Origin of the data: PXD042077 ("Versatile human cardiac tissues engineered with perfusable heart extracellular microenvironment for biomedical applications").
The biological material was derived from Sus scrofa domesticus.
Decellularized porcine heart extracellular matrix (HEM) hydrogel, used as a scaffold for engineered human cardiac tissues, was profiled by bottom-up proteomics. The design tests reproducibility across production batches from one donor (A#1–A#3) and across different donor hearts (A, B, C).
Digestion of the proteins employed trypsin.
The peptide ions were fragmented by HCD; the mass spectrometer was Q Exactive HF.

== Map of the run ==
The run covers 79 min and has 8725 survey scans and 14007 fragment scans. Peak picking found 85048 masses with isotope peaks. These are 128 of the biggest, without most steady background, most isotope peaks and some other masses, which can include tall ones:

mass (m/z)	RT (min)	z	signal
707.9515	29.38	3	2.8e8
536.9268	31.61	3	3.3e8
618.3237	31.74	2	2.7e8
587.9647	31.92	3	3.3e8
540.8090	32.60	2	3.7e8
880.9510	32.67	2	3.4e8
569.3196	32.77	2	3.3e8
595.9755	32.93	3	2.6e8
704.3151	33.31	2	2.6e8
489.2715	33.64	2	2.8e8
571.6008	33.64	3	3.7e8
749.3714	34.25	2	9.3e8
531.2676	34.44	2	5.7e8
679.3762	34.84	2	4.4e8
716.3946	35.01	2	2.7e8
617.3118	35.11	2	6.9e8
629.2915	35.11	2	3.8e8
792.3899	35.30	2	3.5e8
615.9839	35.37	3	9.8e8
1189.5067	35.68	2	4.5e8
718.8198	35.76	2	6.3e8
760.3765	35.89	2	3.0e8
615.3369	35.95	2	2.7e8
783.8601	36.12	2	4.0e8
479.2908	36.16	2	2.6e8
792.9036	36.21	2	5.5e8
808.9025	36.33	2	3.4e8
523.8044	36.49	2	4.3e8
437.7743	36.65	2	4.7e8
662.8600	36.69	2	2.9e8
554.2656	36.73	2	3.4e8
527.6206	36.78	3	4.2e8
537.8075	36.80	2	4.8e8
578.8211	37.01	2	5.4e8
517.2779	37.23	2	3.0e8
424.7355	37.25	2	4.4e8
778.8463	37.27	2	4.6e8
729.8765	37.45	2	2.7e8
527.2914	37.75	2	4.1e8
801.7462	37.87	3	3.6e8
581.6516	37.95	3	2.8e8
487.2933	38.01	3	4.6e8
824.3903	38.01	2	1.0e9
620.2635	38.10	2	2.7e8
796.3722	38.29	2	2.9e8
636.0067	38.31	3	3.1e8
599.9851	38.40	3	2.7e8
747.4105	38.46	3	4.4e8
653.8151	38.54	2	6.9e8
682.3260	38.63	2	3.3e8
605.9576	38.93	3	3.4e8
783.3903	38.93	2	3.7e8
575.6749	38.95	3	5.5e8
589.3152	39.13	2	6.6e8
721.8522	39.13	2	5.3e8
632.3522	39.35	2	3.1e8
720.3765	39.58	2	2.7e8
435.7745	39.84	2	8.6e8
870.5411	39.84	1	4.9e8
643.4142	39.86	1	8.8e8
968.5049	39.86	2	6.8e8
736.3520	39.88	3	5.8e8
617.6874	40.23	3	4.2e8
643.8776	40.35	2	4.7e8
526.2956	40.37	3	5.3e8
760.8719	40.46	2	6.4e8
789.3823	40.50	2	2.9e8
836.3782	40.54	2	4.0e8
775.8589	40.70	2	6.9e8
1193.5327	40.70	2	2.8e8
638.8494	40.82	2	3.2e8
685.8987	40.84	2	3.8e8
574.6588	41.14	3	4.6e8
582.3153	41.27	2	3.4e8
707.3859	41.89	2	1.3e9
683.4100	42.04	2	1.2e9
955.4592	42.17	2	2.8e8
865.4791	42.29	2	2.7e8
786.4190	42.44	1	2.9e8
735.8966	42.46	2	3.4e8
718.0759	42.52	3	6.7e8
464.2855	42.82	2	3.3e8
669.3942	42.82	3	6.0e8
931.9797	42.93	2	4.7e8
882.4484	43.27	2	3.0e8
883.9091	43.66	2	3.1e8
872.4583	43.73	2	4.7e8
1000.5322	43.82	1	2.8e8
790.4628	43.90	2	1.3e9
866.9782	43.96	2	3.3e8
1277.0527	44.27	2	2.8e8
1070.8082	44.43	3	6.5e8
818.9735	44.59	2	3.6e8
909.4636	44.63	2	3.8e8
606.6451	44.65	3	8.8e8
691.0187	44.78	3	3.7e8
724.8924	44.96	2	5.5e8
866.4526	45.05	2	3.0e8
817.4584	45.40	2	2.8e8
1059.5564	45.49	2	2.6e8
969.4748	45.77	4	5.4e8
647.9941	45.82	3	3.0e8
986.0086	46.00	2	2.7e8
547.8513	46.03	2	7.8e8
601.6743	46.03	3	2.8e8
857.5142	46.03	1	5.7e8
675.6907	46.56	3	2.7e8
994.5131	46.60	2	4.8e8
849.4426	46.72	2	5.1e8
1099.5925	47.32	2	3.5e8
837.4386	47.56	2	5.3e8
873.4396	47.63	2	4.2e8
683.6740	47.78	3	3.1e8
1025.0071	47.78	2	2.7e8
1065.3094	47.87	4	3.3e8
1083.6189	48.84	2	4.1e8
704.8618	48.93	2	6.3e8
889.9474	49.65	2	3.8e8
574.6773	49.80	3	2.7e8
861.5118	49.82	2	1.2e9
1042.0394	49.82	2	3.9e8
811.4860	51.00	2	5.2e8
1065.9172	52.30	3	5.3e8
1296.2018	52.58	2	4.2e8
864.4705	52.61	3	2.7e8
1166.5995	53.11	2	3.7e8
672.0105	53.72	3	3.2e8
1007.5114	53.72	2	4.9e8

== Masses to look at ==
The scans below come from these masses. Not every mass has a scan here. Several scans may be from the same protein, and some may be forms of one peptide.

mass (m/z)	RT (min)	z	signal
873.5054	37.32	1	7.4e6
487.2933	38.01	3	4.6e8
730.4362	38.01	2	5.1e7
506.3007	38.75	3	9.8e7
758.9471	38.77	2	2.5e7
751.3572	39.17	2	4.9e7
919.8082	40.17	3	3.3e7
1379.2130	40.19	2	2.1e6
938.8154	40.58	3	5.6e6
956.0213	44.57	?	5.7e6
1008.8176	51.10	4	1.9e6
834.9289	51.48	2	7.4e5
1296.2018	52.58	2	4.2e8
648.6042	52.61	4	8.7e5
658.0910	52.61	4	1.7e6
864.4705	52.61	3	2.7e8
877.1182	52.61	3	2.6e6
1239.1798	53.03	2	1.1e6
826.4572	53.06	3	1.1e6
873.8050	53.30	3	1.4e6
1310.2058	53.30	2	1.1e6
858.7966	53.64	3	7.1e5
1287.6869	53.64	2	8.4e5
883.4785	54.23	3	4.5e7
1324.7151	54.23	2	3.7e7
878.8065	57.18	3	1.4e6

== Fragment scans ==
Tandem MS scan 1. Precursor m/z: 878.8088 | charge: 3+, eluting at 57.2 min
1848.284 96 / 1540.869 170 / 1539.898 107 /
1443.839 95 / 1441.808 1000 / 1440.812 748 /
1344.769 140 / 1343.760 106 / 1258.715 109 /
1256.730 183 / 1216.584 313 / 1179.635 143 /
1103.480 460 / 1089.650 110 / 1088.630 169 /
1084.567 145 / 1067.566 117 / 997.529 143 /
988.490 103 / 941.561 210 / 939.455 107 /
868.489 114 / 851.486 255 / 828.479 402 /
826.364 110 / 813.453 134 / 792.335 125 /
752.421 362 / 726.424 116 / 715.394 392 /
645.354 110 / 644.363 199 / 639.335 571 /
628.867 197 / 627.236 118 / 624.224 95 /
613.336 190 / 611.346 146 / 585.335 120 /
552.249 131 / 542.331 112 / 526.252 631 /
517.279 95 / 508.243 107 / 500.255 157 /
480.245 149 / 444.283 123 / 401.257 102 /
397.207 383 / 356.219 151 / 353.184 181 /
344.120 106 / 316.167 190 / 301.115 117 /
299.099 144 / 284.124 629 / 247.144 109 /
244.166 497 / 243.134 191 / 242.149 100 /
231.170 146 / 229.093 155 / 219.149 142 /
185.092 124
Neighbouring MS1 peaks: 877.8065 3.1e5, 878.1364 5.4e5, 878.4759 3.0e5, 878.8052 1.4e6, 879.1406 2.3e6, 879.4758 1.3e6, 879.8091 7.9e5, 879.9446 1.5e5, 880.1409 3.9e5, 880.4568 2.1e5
Ranking:
  (carb)-NADPGELELIVPSPAFILAAESLPK (85%)
From: Collagen alpha-3(VI) chain (COL6A3, A0A8D0XST9)
Fragment ions: [(229.093, "b2"), (244.166, "y2"), (284.124, "internal ADP"), (316.167, "internal PAF"), (344.120, "b3"), (353.184, "internal PSPA"), (356.219, "internal LEL"), (397.207, "internal PGEL"), (444.283, "y4"), (500.255, "internal PSPAF"), (526.252, "internal PGELE"), (542.331, "internal PAFIL"), (613.336, "internal PSPAFI"), (627.236, "b6"), (628.867, "y12^2"), (639.335, "internal PGELEL"), (644.363, "y6"), (715.394, "y7"), (828.479, "y8"), (941.561, "y9"), (1088.630, "y10"), (1256.730, "y12"), (1343.760, "y13"), (1344.769, "y13 M+1"), (1440.812, "y14"), (1441.808, "y14 M+1"), (1539.898, "y15")]

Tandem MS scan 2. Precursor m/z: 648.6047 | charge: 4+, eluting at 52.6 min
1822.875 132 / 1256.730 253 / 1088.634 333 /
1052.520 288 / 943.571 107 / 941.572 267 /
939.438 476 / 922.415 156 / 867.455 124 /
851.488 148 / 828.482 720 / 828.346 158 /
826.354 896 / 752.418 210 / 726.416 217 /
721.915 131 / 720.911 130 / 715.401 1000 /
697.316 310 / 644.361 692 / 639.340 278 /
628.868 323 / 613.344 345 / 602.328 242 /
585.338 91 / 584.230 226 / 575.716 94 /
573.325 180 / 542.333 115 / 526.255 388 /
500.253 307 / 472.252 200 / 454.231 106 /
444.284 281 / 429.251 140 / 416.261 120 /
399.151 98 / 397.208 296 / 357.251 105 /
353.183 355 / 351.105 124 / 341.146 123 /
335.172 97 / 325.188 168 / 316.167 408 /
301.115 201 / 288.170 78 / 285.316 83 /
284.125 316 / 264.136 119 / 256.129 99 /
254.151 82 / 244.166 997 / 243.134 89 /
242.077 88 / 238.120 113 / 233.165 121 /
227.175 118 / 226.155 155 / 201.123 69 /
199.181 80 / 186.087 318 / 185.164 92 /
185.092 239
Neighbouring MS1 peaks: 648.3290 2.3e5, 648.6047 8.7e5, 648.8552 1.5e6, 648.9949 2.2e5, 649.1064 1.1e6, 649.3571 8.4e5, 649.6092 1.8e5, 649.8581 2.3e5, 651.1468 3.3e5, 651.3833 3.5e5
Relative to scan 1, this peptide measures about 43.01 Da lighter. The peaks in common include that scan's y4, y6, y7, y8, y9, y10, y12 and y12^2. Moved by the same mass: scan 1's b6 to 584.230.
Ranking:
  NADPGELELIVPSPAFILAAESLPK (99%)
From: Collagen alpha-3(VI) chain (COL6A3, A0A8D0XST9)
Fragment ions: [(185.092, "internal PS"), (186.087, "b2"), (199.181, "internal LI-CO"), (201.123, "internal SL"), (226.155, "y2-H2O"), (227.175, "internal LI"), (238.120, "internal SPA-H2O"), (243.134, "internal EL"), (244.166, "y2"), (256.129, "internal SPA"), (284.125, "internal ADP"), (301.115, "b3"), (316.167, "internal PAF"), (341.146, "internal ADPG"), (353.183, "internal PSPA"), (357.251, "y3"), (397.208, "internal PGEL"), (399.151, "internal DPGE"), (429.251, "internal PAFI"), (444.284, "y4"), (500.253, "internal PSPAF"), (526.255, "internal PGELE"), (542.333, "internal PAFIL"), (573.325, "y5"), (584.230, "b6"), (628.868, "y12^2"), (639.340, "internal PGELEL"), (644.361, "y6"), (697.316, "b7"), (715.401, "y7"), (720.911, "y14^2"), (826.354, "b8"), (828.482, "y8"), (922.415, "b9-NH3"), (939.438, "b9"), (941.572, "y9"), (1052.520, "b10"), (1088.634, "y10"), (1256.730, "y12")]

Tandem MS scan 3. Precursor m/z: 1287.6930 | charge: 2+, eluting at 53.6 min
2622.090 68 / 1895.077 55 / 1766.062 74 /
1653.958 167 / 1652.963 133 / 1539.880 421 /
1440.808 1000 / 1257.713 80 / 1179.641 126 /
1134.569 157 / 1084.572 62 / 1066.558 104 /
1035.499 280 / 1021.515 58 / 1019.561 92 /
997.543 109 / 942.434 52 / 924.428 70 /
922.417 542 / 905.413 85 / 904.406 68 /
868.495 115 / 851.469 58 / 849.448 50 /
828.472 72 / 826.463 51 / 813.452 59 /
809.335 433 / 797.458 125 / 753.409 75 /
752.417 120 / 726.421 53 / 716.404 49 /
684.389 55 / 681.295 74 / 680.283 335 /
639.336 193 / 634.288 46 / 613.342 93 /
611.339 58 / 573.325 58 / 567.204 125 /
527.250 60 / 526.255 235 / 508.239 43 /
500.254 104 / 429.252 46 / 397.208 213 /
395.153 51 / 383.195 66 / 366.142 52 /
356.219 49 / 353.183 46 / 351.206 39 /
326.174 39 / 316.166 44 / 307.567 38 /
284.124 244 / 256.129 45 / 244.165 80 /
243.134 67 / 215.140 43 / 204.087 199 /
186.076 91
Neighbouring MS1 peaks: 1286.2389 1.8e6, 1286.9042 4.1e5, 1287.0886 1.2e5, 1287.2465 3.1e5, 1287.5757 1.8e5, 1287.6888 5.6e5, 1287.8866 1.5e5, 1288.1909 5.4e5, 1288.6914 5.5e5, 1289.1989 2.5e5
Ranking:
  N(-nh3)ADPGELELIVPSPAFILAAESLPK (35%)
From: Collagen alpha-3(VI) chain (COL6A3, A0A8D0XST9), if the peptide is right
Fragment ions: [(215.140, "internal EL-CO"), (243.134, "internal EL"), (244.165, "y2"), (256.129, "internal SPA"), (284.124, "internal ADP"), (316.166, "internal PAF"), (353.183, "internal PSPA"), (356.219, "internal LEL"), (397.208, "internal PGEL"), (429.252, "internal PAFI"), (500.254, "internal PSPAF"), (526.255, "internal PGELE"), (567.204, "b6"), (573.325, "y5"), (639.336, "internal PGELEL"), (680.283, "b7"), (809.335, "b8"), (904.406, "b9-H2O"), (922.417, "b9"), (1035.499, "b10"), (1134.569, "b11"), (1440.808, "y14"), (1539.880, "y15"), (1652.963, "y16"), (1653.958, "y16 M+1"), (1766.062, "y17"), (1895.077, "y18")]

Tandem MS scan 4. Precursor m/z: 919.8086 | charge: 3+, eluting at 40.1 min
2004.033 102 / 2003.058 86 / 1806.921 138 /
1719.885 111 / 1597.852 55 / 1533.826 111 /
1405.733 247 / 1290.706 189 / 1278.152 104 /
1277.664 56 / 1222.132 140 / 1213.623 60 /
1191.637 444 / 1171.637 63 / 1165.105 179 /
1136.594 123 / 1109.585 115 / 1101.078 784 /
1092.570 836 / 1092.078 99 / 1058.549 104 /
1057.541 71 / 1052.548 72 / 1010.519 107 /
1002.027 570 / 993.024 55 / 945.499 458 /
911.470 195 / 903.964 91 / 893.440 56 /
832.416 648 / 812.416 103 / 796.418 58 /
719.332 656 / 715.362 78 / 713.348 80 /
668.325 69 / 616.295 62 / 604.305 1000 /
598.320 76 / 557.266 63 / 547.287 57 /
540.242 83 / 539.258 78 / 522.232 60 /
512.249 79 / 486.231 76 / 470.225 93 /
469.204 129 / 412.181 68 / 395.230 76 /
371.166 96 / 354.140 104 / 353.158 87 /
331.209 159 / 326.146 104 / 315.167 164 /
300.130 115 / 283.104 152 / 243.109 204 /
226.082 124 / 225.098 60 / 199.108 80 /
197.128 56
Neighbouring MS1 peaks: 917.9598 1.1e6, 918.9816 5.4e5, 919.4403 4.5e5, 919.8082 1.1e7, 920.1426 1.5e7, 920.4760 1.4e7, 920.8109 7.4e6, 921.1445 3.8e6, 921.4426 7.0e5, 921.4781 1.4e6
Ranking:
  SVQNGAPTPVSGEKDVVFLIDGSEGVR (99%)
From: Collagen alpha-3(VI) chain (COL6A3, A0A8D0XST9)
Fragment ions: [(197.128, "internal PV"), (199.108, "internal PT"), (243.109, "internal QN"), (300.130, "internal QNG"), (315.167, "b3"), (331.209, "y3"), (371.166, "internal QNGA"), (395.230, "internal PTPV"), (412.181, "b4-NH3"), (469.204, "b5-NH3"), (470.225, "internal PVSGE"), (486.231, "b5"), (539.258, "b6-H2O"), (540.242, "b6-NH3"), (547.287, "y5"), (557.266, "b6"), (598.320, "internal PVSGEK"), (604.305, "y6"), (668.325, "b14-NH3^2"), (719.332, "y7"), (832.416, "y8"), (903.964, "y17^2"), (945.499, "y9"), (993.024, "y19-H2O^2"), (1002.027, "y19^2"), (1052.548, "y20^2"), (1092.078, "y21-H2O^2"), (1092.570, "y10"), (1101.078, "y21^2"), (1136.594, "y22^2"), (1165.105, "y23^2"), (1191.637, "y11"), (1213.623, "y24-NH3^2"), (1222.132, "y24^2"), (1290.706, "y12"), (1405.733, "y13"), (1533.826, "y14"), (1719.885, "y16"), (1806.921, "y17"), (2003.058, "y19")]

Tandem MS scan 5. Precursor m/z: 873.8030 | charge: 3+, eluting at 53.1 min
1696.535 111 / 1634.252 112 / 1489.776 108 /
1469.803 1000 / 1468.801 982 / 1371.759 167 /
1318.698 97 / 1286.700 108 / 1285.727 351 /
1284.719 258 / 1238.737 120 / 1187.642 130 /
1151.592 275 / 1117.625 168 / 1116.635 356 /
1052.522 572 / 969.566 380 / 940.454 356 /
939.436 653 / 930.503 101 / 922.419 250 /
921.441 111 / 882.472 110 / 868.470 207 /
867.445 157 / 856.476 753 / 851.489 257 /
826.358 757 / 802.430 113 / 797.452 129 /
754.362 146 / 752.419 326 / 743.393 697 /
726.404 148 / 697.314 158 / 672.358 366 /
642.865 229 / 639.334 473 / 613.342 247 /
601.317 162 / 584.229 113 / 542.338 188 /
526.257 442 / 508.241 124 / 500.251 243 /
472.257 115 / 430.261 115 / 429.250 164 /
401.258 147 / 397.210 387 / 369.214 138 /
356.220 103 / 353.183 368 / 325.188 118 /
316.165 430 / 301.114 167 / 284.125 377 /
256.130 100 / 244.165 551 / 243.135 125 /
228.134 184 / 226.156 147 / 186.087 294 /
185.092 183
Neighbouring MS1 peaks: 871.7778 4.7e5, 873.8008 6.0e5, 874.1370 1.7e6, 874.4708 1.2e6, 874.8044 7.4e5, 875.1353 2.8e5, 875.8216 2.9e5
Relative to scan 2, this peptide measures about 28.00 Da heavier. Recurring here: scan 2's b2, b3, b6, b7, b8, b9, b10 and y2. Shifted by that mass: scan 2's y5 to 601.317, y6 to 672.358, y7 to 743.393, y8 to 856.476, y9 to 969.566.
Ranking:
  NADPGELELIVPSPAFILAAES(fo)LPK (85%)
From: Collagen alpha-3(VI) chain (COL6A3, A0A8D0XST9)
Fragment ions: [(185.092, "internal PS"), (186.087, "b2"), (226.156, "y2-H2O"), (243.135, "internal EL"), (244.165, "y2"), (256.130, "internal SPA"), (284.125, "internal ADP"), (301.114, "b3"), (316.165, "internal PAF"), (353.183, "internal PSPA"), (356.220, "internal LEL"), (397.210, "internal PGEL"), (429.250, "internal PAFI"), (500.251, "internal PSPAF"), (584.229, "b6"), (601.317, "y5"), (639.334, "internal PGELEL"), (642.865, "y12^2"), (672.358, "y6"), (697.314, "b7"), (743.393, "y7"), (826.358, "b8"), (856.476, "y8"), (921.441, "b9-H2O"), (922.419, "b9-NH3"), (939.436, "b9"), (969.566, "y9"), (1052.522, "b10"), (1116.635, "y10"), (1151.592, "b11"), (1284.719, "y12"), (1285.727, "y12 M+1"), (1371.759, "y13"), (1468.801, "y14"), (1469.803, "y14 M+1")]

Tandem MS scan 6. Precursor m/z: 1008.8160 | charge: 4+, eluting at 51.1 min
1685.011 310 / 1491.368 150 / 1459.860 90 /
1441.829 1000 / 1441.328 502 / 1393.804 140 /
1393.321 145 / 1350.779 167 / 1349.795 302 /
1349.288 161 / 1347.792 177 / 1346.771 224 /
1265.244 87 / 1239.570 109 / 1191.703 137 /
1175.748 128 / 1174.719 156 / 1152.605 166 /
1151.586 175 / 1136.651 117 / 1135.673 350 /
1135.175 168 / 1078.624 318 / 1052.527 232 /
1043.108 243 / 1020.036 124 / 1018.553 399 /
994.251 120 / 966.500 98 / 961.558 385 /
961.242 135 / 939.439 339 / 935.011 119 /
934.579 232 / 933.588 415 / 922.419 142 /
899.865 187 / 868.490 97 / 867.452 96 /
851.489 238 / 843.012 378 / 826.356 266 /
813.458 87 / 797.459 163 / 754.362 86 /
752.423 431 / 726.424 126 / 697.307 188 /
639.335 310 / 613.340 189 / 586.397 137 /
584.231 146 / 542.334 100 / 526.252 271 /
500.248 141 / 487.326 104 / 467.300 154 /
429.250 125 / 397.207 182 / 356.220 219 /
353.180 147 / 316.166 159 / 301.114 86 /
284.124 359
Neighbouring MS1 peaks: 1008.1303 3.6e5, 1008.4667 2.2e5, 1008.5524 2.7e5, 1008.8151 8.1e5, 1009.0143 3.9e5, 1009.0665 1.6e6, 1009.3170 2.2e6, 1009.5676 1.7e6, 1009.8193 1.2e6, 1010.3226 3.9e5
Compared with scan 2, this peptide measures about 1440.85 Da heavier. Recurring here: that scan's b3, b6, b7, b8, b9 and b10. Shifted by that mass, divided by the ion's charge: that scan's y2 to 1685.011 (y15 here), y12^2 to 1349.288 (y25^2 here), y14^2 to 1441.328 (y27^2 here).
Ranking:
  NADPGELELIVPSPAFILAAESLPKIGDLQPHIVNLLK (99%)
From: Collagen alpha-3(VI) chain (COL6A3, A0A8D0XST9)
Fragment ions: [(284.124, "internal ADP"), (301.114, "b3"), (316.166, "internal PAF"), (353.180, "internal PSPA"), (356.220, "internal LEL"), (397.207, "internal PGEL"), (429.250, "internal PAFI"), (467.300, "y8^2"), (487.326, "y4"), (500.248, "internal PSPAF"), (526.252, "internal PGELE"), (542.334, "internal PAFIL"), (584.231, "b6"), (586.397, "y5"), (639.335, "internal PGELEL"), (697.307, "b7"), (826.356, "b8"), (843.012, "y15^2"), (899.865, "y25^3"), (922.419, "b9-NH3"), (933.588, "y8"), (939.439, "b9"), (961.242, "y27^3"), (994.251, "y28^3"), (1043.108, "y19^2"), (1052.527, "b10"), (1078.624, "y20^2"), (1135.175, "y21^2"), (1135.673, "y21^2 M+1"), (1151.586, "b11"), (1174.719, "y10"), (1191.703, "y22^2"), (1265.244, "y23^2"), (1346.771, "y12"), (1349.288, "y25^2"), (1349.795, "y25^2 M+1"), (1441.328, "y27^2"), (1441.829, "y13-H2O"), (1459.860, "y13"), (1685.011, "y15")]

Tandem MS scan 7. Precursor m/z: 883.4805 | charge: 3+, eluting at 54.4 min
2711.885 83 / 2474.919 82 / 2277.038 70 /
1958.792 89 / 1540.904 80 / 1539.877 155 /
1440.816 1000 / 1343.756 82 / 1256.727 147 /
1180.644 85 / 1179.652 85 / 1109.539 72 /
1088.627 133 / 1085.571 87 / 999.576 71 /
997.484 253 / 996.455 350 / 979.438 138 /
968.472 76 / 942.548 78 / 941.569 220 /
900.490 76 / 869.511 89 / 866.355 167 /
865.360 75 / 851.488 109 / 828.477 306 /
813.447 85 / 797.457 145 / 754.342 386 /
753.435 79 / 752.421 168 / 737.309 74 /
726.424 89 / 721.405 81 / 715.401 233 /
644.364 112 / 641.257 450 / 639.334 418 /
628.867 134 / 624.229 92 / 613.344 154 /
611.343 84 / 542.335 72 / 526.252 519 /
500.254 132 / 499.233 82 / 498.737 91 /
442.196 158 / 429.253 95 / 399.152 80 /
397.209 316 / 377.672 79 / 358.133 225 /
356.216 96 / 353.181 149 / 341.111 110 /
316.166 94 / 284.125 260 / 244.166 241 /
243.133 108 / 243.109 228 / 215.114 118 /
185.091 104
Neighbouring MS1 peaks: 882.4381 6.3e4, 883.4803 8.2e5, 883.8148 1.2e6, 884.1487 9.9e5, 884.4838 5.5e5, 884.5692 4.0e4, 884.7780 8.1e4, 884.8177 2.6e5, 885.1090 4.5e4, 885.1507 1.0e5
Ranking:
  (cam)-NADPGELELIVPSPAFILAAESLPK (25%)
From: Collagen alpha-3(VI) chain (COL6A3, A0A8D0XST9), if the peptide is right
Fragment ions: [(185.091, "internal PS"), (215.114, "a2"), (243.109, "b2"), (243.133, "internal EL"), (244.166, "y2"), (284.125, "internal ADP"), (316.166, "internal PAF"), (341.111, "b3-NH3"), (353.181, "internal PSPA"), (356.216, "internal LEL"), (358.133, "b3"), (397.209, "internal PGEL"), (399.152, "internal DPGE"), (429.253, "internal PAFI"), (500.254, "internal PSPAF"), (526.252, "internal PGELE"), (542.335, "internal PAFIL"), (624.229, "b6-NH3"), (628.867, "y12^2"), (639.334, "internal PGELEL"), (641.257, "b6"), (644.364, "y6"), (715.401, "y7"), (737.309, "b7-NH3"), (754.342, "b7"), (828.477, "y8"), (865.360, "b8-H2O"), (866.355, "b8-NH3"), (941.569, "y9"), (968.472, "a9"), (979.438, "b9-NH3"), (996.455, "b9"), (1088.627, "y10"), (1109.539, "b10"), (1256.727, "y12"), (1343.756, "y13"), (1440.816, "y14"), (1539.877, "y15")]

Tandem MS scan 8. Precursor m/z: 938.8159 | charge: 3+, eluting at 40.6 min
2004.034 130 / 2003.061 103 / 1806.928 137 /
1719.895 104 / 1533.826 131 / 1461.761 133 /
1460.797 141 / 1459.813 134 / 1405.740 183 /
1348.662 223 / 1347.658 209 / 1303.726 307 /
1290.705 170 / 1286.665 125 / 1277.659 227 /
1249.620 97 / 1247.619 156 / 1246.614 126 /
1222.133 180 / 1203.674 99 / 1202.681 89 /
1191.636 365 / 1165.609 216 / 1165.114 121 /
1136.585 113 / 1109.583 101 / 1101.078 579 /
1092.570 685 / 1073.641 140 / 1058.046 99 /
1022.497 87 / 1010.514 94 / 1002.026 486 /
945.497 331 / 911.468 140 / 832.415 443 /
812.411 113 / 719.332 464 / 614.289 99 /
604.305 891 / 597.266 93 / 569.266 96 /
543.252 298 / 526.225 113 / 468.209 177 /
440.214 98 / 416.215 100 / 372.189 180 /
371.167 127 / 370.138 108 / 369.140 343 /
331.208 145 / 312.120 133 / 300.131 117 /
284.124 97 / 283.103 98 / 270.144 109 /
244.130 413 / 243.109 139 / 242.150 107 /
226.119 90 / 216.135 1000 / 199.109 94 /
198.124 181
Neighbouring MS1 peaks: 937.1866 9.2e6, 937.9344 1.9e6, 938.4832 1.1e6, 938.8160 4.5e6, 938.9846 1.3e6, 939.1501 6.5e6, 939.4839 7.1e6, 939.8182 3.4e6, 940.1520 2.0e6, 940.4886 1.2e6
Compared with scan 4, the neutral mass is about 57.02 Da heavier. The peaks in common include scan 4's y16, y17, y19, y19^2, y21^2, y22^2, y23^2 and y24^2. Moved by the same mass: that scan's b3 to 372.189, b5 to 543.252, b6 to 614.289.
Ranking:
  (cam)-SVQNGAPTPVSGEKDVVFLIDGSEGVR (55%)
From: Collagen alpha-3(VI) chain (COL6A3, A0A8D0XST9), if the peptide is right
Fragment ions: [(199.109, "internal PT"), (216.135, "a2"), (226.119, "b2-H2O"), (243.109, "internal QN"), (244.130, "b2"), (270.144, "internal APT"), (300.131, "internal QNG"), (331.208, "y3"), (371.167, "internal QNGA"), (372.189, "b3"), (526.225, "b5-NH3"), (543.252, "b5"), (597.266, "b6-NH3"), (604.305, "y6"), (614.289, "b6"), (719.332, "y7"), (812.411, "b16^2"), (832.415, "y8"), (945.497, "y9"), (1002.026, "y19^2"), (1092.570, "y10"), (1101.078, "y21^2"), (1136.585, "y22^2"), (1165.114, "y23^2"), (1165.609, "y23^2 M+1"), (1191.636, "y11"), (1222.133, "y24^2"), (1290.705, "y12"), (1405.740, "y13"), (1533.826, "y14"), (1719.895, "y16"), (1806.928, "y17"), (2003.061, "y19")]

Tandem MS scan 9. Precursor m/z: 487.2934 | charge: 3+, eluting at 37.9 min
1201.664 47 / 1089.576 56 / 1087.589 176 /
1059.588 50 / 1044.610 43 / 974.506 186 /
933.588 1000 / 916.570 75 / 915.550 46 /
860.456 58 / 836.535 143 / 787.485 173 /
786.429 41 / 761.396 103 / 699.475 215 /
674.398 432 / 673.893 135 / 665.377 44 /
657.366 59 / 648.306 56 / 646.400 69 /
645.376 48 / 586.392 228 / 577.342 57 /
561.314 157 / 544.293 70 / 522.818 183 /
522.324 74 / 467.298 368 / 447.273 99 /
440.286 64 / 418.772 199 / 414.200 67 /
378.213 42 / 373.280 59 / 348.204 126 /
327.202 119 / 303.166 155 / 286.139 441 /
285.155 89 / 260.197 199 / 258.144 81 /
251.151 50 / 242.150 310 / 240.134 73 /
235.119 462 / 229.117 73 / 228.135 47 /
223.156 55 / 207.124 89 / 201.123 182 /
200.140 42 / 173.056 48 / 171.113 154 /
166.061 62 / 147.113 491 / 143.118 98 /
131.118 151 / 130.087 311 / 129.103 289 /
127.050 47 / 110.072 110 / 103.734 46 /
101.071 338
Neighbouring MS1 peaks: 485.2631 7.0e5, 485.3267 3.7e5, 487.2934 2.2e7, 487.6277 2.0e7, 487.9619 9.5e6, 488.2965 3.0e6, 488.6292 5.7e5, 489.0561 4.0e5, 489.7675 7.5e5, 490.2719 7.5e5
Relative to scan 6, the neutral mass is about 2572.38 Da lighter. Recurring here: scan 6's y5, y8 and y8^2.
Ranking:
  IGDLQPHIVNLLK (99%)
From: Collagen alpha-3(VI) chain (COL6A3, A0A8D0XST9)
Fragment ions: [(101.071, "immonium Q"), (110.072, "immonium H"), (129.103, "y1-H2O"), (130.087, "y1-NH3"), (143.118, "a2"), (147.113, "y1"), (171.113, "b2"), (173.056, "internal GD"), (200.140, "internal NL-CO"), (201.123, "internal DL-CO"), (207.124, "internal PH-CO"), (223.156, "internal HI-CO"), (228.135, "internal NL"), (229.117, "internal DL"), (235.119, "internal PH"), (242.150, "internal LQ"), (251.151, "internal HI"), (258.144, "a3"), (260.197, "y2"), (286.139, "b3"), (327.202, "internal IVN"), (348.204, "internal PHI"), (373.280, "y3"), (414.200, "internal GDLQ"), (418.772, "y7^2"), (440.286, "internal IVNL"), (447.273, "internal PHIV"), (467.298, "y8^2"), (522.818, "y9-NH3^2"), (544.293, "b10^2"), (561.314, "internal PHIVN"), (586.392, "y5"), (665.377, "y12-NH3^2"), (673.893, "y12^2"), (674.398, "internal PHIVNL"), (699.475, "y6"), (761.396, "b7"), (836.535, "y7"), (916.570, "y8-NH3"), (933.588, "y8"), (1044.610, "y9-NH3"), (1059.588, "a10"), (1087.589, "b10")]

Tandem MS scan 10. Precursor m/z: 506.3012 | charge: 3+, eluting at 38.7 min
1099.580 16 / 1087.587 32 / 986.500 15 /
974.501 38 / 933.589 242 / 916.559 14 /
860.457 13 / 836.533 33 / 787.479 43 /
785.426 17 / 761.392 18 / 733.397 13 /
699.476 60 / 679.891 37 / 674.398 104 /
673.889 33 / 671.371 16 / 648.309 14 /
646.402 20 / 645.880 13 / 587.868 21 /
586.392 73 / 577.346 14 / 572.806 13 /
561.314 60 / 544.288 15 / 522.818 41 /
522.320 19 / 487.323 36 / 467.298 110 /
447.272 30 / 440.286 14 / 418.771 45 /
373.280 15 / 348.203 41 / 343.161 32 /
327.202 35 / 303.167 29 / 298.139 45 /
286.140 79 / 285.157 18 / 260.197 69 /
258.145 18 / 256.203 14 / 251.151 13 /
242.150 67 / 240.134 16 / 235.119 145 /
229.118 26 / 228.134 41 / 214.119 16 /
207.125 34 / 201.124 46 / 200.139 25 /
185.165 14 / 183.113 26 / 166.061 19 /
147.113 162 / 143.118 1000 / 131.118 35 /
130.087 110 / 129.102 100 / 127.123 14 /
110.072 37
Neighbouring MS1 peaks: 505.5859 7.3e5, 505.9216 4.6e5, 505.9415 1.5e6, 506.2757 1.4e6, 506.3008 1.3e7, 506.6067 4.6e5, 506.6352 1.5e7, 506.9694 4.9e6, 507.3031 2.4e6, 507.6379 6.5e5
Against scan 9, this peptide measures about 57.02 Da heavier. Shared peaks include that scan's y3, y5, y6, y7, y7^2, y8, y8^2 and y12^2. Moved by the same mass, divided by the ion's charge: scan 9's b2 to 228.134, b3 to 343.161, b10^2 to 572.806.
Ranking:
  (cam)-IGDLQPHIVNLLK (85%)
From: Collagen alpha-3(VI) chain (COL6A3, A0A8D0XST9)
Fragment ions: [(110.072, "immonium H"), (129.102, "y1-H2O"), (130.087, "y1-NH3"), (143.118, "a1"), (147.113, "y1"), (200.139, "a2"), (201.124, "internal DL-CO"), (207.125, "internal PH-CO"), (214.119, "internal VN"), (228.134, "b2"), (229.118, "internal DL"), (235.119, "internal PH"), (242.150, "internal LQ"), (251.151, "internal HI"), (260.197, "y2"), (286.140, "internal GDL"), (327.202, "internal IVN"), (343.161, "b3"), (348.203, "internal PHI"), (373.280, "y3"), (418.771, "y7^2"), (440.286, "internal IVNL"), (447.272, "internal PHIV"), (467.298, "y8^2"), (487.323, "y4"), (522.818, "y9-NH3^2"), (561.314, "internal PHIVN"), (572.806, "b10^2"), (586.392, "y5"), (587.868, "y10^2"), (673.889, "y12^2"), (674.398, "internal PHIVNL"), (699.476, "y6"), (836.533, "y7"), (916.559, "y8-NH3"), (933.589, "y8")]

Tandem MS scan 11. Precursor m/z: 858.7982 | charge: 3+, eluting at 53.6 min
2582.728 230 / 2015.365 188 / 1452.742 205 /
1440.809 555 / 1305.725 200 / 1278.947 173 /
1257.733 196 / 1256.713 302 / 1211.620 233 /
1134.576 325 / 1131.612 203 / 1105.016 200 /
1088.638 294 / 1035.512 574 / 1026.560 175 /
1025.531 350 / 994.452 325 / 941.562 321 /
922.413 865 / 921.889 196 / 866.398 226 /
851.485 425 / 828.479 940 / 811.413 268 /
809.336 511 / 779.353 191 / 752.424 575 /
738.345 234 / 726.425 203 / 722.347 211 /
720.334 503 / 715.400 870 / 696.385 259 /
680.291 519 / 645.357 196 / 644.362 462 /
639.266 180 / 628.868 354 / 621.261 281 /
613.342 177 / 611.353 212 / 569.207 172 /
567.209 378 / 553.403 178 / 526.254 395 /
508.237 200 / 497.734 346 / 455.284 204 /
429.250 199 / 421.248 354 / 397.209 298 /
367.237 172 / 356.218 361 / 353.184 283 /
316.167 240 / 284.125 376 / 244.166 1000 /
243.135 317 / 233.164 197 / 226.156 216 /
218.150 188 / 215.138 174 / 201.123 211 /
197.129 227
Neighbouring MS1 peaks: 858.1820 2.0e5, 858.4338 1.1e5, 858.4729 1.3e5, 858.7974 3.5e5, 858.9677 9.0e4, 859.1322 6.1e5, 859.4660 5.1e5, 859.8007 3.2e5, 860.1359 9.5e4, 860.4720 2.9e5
Compared with scan 2, this peptide measures about 17.02 Da lighter. Shared peaks include scan 2's y2, y6, y7, y8, y9, y10, y12 and y12^2. Moved by the same mass: scan 2's b6 to 567.209, b7 to 680.291, b8 to 809.336, b9 to 922.413, b10 to 1035.512.
Ranking:
  N(-nh3)ADPGELELIVPSPAFILAAESLPK (70%)
From: Collagen alpha-3(VI) chain (COL6A3, A0A8D0XST9), if the peptide is right
Fragment ions: [(197.129, "internal VP"), (201.123, "internal SL"), (215.138, "internal EL-CO"), (226.156, "y2-H2O"), (243.135, "internal EL"), (244.166, "y2"), (284.125, "internal ADP"), (316.167, "internal PAF"), (353.184, "internal PSPA"), (356.218, "internal LEL"), (397.209, "internal PGEL"), (429.250, "internal PAFI"), (526.254, "internal PGELE"), (567.209, "b6"), (628.868, "y12^2"), (644.362, "y6"), (680.291, "b7"), (715.400, "y7"), (809.336, "b8"), (828.479, "y8"), (922.413, "b9"), (941.562, "y9"), (1035.512, "b10"), (1088.638, "y10"), (1134.576, "b11"), (1256.713, "y12"), (1440.809, "y14")]

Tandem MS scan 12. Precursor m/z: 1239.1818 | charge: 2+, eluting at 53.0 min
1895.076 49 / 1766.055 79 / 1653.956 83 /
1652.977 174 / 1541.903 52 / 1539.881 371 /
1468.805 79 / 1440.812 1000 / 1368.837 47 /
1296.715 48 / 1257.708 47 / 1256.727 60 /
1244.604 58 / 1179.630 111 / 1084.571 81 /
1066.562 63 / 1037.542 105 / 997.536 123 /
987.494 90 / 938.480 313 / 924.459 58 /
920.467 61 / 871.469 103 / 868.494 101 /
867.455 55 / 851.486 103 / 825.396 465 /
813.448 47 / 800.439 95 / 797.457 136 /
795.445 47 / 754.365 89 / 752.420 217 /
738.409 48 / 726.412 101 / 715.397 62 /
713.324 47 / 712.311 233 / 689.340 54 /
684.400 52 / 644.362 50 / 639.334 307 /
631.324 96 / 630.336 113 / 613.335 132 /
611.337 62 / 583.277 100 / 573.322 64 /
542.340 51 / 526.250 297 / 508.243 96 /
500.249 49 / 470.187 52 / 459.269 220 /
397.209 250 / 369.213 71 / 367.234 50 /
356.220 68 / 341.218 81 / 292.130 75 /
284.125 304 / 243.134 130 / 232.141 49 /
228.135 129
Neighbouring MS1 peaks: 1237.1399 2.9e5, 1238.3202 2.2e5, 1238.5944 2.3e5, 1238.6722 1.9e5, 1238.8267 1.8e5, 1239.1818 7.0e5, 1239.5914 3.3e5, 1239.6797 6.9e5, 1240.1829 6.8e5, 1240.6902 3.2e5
Compared with scan 2, the neutral mass is about 114.04 Da lighter. Recurring here: that scan's y5, y6, y7 and y12. Moved by the same mass: that scan's b6 to 470.187 (b5 here), b7 to 583.277 (b6 here), b8 to 712.311 (b7 here), b9 to 825.396 (b8 here), b10 to 938.480 (b9 here).
Ranking:
  ADPGELELIVPSPAFILAAESLPK (90%)
From: Collagen alpha-3(VI) chain (COL6A3, A0A8D0XST9)
Fragment ions: [(243.134, "internal EL"), (284.125, "b3"), (356.220, "internal LEL"), (397.209, "internal PGEL"), (470.187, "b5"), (500.249, "internal PSPAF"), (526.250, "internal PGELE"), (573.322, "y5"), (583.277, "b6"), (613.335, "internal PSPAFI"), (639.334, "internal PGELEL"), (644.362, "y6"), (712.311, "b7"), (715.397, "y7"), (825.396, "b8"), (920.467, "b9-H2O"), (938.480, "b9"), (1037.542, "b10"), (1256.727, "y12"), (1440.812, "y14"), (1539.881, "y15"), (1652.977, "y16"), (1766.055, "y17"), (1895.076, "y18")]

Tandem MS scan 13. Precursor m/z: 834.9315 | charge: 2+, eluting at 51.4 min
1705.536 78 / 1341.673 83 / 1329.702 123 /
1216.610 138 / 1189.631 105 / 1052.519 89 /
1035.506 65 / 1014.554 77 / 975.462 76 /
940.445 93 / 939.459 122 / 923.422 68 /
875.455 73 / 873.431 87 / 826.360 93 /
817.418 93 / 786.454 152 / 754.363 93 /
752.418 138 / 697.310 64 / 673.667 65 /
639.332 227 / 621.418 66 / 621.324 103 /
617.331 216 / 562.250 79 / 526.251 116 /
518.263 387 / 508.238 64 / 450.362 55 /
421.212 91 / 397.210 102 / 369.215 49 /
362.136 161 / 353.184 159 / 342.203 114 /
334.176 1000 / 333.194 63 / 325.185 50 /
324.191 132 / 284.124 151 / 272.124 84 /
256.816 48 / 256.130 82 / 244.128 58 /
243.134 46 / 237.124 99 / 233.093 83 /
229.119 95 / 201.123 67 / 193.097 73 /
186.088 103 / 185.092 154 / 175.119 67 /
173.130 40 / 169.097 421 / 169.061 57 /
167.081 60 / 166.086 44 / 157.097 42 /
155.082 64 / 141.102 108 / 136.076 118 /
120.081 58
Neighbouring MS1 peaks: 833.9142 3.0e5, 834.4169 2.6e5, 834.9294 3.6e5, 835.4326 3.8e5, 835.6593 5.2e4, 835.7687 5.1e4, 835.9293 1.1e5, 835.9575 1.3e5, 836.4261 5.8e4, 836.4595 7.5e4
Relative to scan 2, the neutral mass is about 922.54 Da lighter. Recurring here: scan 2's b2, b7, b8 and b10.
Ranking:
  NADPGELELIVPSPAF (99%)
From: Collagen alpha-3(VI) chain (COL6A3, A0A8D0XST9)
Fragment ions: [(120.081, "immonium F"), (166.086, "y1"), (169.061, "b2-NH3"), (186.088, "b2"), (237.124, "y2"), (256.130, "internal SPA"), (284.124, "internal ADP"), (334.176, "y3"), (353.184, "internal PSPA"), (397.210, "internal PGEL"), (421.212, "y4"), (518.263, "y5"), (526.251, "internal PGELE"), (617.331, "y6"), (639.332, "internal PGELEL"), (697.310, "b7"), (826.360, "b8"), (1035.506, "b10-NH3"), (1052.519, "b10")]

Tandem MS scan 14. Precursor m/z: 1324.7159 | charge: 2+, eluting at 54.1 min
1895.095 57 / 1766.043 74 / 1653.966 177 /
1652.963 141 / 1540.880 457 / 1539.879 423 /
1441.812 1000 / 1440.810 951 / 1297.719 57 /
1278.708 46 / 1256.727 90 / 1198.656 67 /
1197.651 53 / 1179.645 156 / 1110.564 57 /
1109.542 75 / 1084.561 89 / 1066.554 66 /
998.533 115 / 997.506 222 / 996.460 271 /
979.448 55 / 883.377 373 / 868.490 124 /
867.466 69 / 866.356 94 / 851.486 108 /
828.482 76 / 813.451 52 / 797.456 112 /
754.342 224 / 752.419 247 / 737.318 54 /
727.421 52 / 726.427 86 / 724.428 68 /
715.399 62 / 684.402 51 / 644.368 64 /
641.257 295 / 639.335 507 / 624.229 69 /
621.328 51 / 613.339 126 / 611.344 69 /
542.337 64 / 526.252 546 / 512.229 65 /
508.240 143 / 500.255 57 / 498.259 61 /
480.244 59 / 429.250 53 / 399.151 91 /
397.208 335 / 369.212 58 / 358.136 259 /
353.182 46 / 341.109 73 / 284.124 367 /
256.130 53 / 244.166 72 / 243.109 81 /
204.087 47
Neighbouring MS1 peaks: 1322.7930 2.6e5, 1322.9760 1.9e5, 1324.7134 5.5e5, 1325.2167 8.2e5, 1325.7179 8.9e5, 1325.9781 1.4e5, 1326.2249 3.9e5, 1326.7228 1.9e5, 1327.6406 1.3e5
Ranking:
  (cam)-NADPGELELIVPSPAFILAAESLPK (30%)
From: Collagen alpha-3(VI) chain (COL6A3, A0A8D0XST9), if the peptide is right
Fragment ions: [(243.109, "b2"), (244.166, "y2"), (256.130, "internal SPA"), (284.124, "internal ADP"), (341.109, "b3-NH3"), (353.182, "internal PSPA"), (358.136, "b3"), (397.208, "internal PGEL"), (399.151, "internal DPGE"), (429.250, "internal PAFI"), (500.255, "internal PSPAF"), (526.252, "internal PGELE"), (542.337, "internal PAFIL"), (613.339, "internal PSPAFI"), (624.229, "b6-NH3"), (639.335, "internal PGELEL"), (641.257, "b6"), (715.399, "y7"), (754.342, "b7"), (828.482, "y8"), (866.356, "b8-NH3"), (883.377, "b8"), (996.460, "b9"), (1109.542, "b10"), (1256.727, "y12"), (1440.810, "y14"), (1441.812, "y14 M+1"), (1539.879, "y15"), (1540.880, "y15 M+1"), (1652.963, "y16"), (1653.966, "y16 M+1"), (1766.043, "y17"), (1895.095, "y18")]

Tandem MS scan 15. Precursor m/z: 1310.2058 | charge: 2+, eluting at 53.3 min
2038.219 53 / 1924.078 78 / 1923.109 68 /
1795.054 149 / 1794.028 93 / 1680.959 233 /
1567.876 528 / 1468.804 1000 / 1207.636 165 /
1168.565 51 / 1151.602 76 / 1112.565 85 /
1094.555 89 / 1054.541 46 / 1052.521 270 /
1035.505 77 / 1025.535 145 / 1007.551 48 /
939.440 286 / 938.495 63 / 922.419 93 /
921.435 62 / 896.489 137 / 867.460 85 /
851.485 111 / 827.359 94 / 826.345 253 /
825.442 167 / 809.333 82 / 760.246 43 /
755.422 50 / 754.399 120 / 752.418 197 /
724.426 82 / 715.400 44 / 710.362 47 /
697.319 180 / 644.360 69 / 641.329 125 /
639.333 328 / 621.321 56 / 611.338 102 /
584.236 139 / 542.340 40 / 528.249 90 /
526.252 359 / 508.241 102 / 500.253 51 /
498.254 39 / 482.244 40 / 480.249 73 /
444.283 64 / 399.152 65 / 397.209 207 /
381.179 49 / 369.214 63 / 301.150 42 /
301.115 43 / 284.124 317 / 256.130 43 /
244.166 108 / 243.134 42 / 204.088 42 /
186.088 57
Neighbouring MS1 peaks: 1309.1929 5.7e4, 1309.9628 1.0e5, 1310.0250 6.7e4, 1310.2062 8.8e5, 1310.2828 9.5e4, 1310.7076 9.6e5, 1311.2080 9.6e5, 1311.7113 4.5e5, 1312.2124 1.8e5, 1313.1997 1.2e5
The same neutral mass as scan 5, at another charge and at about the same time. A modification may sit on another residue here, which would move the fragments between the two sites. Recurring here: scan 5's b6, b7, b8, b9, b10, b11, y2 and y14.
Ranking:
  NADPGELELIVPS(fo)PAFILAAESLPK (80%)
From: Collagen alpha-3(VI) chain (COL6A3, A0A8D0XST9), if the peptide is right
Fragment ions: [(186.088, "b2"), (243.134, "internal EL"), (244.166, "y2"), (284.124, "internal ADP"), (301.115, "b3"), (381.179, "internal PS(fo)PA"), (397.209, "internal PGEL"), (399.152, "internal DPGE"), (444.283, "y4"), (526.252, "internal PGELE"), (528.249, "internal PS(fo)PAF"), (584.236, "b6"), (639.333, "internal PGELEL"), (641.329, "internal PS(fo)PAFI"), (644.360, "y6"), (697.319, "b7"), (715.400, "y7"), (809.333, "b8-NH3"), (826.345, "b8"), (921.435, "b9-H2O"), (922.419, "b9-NH3"), (939.440, "b9"), (1035.505, "b10-NH3"), (1052.521, "b10"), (1151.602, "b11"), (1468.804, "y14"), (1567.876, "y15"), (1680.959, "y16"), (1794.028, "y17"), (1923.109, "y18")]

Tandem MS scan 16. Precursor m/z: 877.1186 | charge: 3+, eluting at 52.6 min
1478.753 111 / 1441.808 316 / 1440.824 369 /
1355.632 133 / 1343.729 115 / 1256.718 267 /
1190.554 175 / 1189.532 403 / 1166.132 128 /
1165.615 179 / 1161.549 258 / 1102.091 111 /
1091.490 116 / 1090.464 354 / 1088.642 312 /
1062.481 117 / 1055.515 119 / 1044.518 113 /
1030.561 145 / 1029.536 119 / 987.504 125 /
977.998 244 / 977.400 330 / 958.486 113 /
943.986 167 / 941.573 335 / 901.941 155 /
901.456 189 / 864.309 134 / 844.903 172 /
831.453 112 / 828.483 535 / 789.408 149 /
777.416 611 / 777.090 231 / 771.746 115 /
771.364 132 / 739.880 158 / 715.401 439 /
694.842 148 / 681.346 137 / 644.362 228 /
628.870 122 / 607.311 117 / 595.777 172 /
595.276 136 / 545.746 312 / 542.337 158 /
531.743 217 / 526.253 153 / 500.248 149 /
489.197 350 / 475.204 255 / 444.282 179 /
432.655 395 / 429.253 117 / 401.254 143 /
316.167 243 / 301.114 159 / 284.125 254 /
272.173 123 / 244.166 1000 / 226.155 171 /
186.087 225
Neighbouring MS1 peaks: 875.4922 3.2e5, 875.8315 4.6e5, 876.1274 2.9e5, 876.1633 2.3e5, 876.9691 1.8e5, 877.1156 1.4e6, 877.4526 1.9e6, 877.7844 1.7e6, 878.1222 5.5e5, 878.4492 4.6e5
Compared with scan 2, the neutral mass is about 37.94 Da heavier. Recurring here: that scan's y4, y6, y7, y8, y9, y10, y12 and y12^2. Shifted by that mass: scan 2's b8 to 864.309, b9 to 977.400, b10 to 1090.464.
Ranking:
  NADPGELELIVPSPAFILAAESLPK and a calcium ion in place of two protons (+37.947 Da), position not fixed by the fragments (90%)
From: Collagen alpha-3(VI) chain (COL6A3, A0A8D0XST9)
Fragment ions: [(186.087, "b2"), (226.155, "y2-H2O"), (244.166, "y2"), (284.125, "internal ADP"), (301.114, "b3"), (316.167, "internal PAF"), (429.253, "internal PAFI"), (444.282, "y4"), (500.248, "internal PSPAF"), (542.337, "internal PAFIL"), (628.870, "y12^2"), (644.362, "y6"), (715.401, "y7"), (777.090, "y22^3"), (828.483, "y8"), (864.309, "b8"), (941.573, "y9"), (977.400, "b9"), (1062.481, "a10"), (1088.642, "y10"), (1090.464, "b10"), (1161.549, "a11"), (1189.532, "b11"), (1256.718, "y12"), (1355.632, "b13-H2O"), (1440.824, "y14")]

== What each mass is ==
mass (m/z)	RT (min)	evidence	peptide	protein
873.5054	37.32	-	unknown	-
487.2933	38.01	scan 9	IGDLQPHIVNLLK	COL6A3
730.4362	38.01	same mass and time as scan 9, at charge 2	IGDLQPHIVNLLK	COL6A3
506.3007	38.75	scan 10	(cam)-IGDLQPHIVNLLK	COL6A3
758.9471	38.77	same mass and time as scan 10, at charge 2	(cam)-IGDLQPHIVNLLK	COL6A3
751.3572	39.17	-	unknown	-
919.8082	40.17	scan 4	SVQNGAPTPVSGEKDVVFLIDGSEGVR	COL6A3
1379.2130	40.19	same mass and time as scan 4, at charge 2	SVQNGAPTPVSGEKDVVFLIDGSEGVR	COL6A3
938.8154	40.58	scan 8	(cam)-SVQNGAPTPVSGEKDVVFLIDGSEGVR (uncertain)	COL6A3, if the peptide is right
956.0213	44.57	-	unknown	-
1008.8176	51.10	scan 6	NADPGELELIVPSPAFILAAESLPKIGDLQPHIVNLLK	COL6A3
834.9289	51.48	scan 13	NADPGELELIVPSPAF	COL6A3
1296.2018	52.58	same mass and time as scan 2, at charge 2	NADPGELELIVPSPAFILAAESLPK	COL6A3
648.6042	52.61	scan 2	NADPGELELIVPSPAFILAAESLPK	COL6A3
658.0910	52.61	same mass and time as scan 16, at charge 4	NADPGELELIVPSPAFILAAESLPK with a calcium ion in place of two protons (+37.947 Da) (unlocalised)	COL6A3
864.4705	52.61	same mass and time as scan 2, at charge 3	NADPGELELIVPSPAFILAAESLPK	COL6A3
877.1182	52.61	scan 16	NADPGELELIVPSPAFILAAESLPK + a calcium ion in place of two protons (+37.947 Da) (site open)	COL6A3
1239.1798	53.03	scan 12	ADPGELELIVPSPAFILAAESLPK	COL6A3
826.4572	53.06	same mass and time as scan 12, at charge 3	ADPGELELIVPSPAFILAAESLPK	COL6A3
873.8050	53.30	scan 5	NADPGELELIVPSPAFILAAES(fo)LPK	COL6A3
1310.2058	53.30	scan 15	NADPGELELIVPS(fo)PAFILAAESLPK (uncertain)	COL6A3, if the peptide is right
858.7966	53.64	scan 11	N(-nh3)ADPGELELIVPSPAFILAAESLPK (uncertain)	COL6A3, if the peptide is right
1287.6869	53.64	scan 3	N(-nh3)ADPGELELIVPSPAFILAAESLPK (only a guess)	COL6A3, if the peptide is right
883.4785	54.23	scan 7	(cam)-NADPGELELIVPSPAFILAAESLPK (only a guess)	COL6A3, if the peptide is right
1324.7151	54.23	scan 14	(cam)-NADPGELELIVPSPAFILAAESLPK (only a guess)	COL6A3, if the peptide is right
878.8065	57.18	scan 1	(carb)-NADPGELELIVPSPAFILAAESLPK	COL6A3

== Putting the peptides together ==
- Scans 1, 2, 4, 5, 6, 9, 10, 12, 13 and 16: 6 peptides of Collagen alpha-3(VI) chain (COL6A3, A0A8D0XST9). These scans cover residues 976-1040 of its 3191 residues. Scans 3, 7, 8, 11, 14 and 15 may belong here too.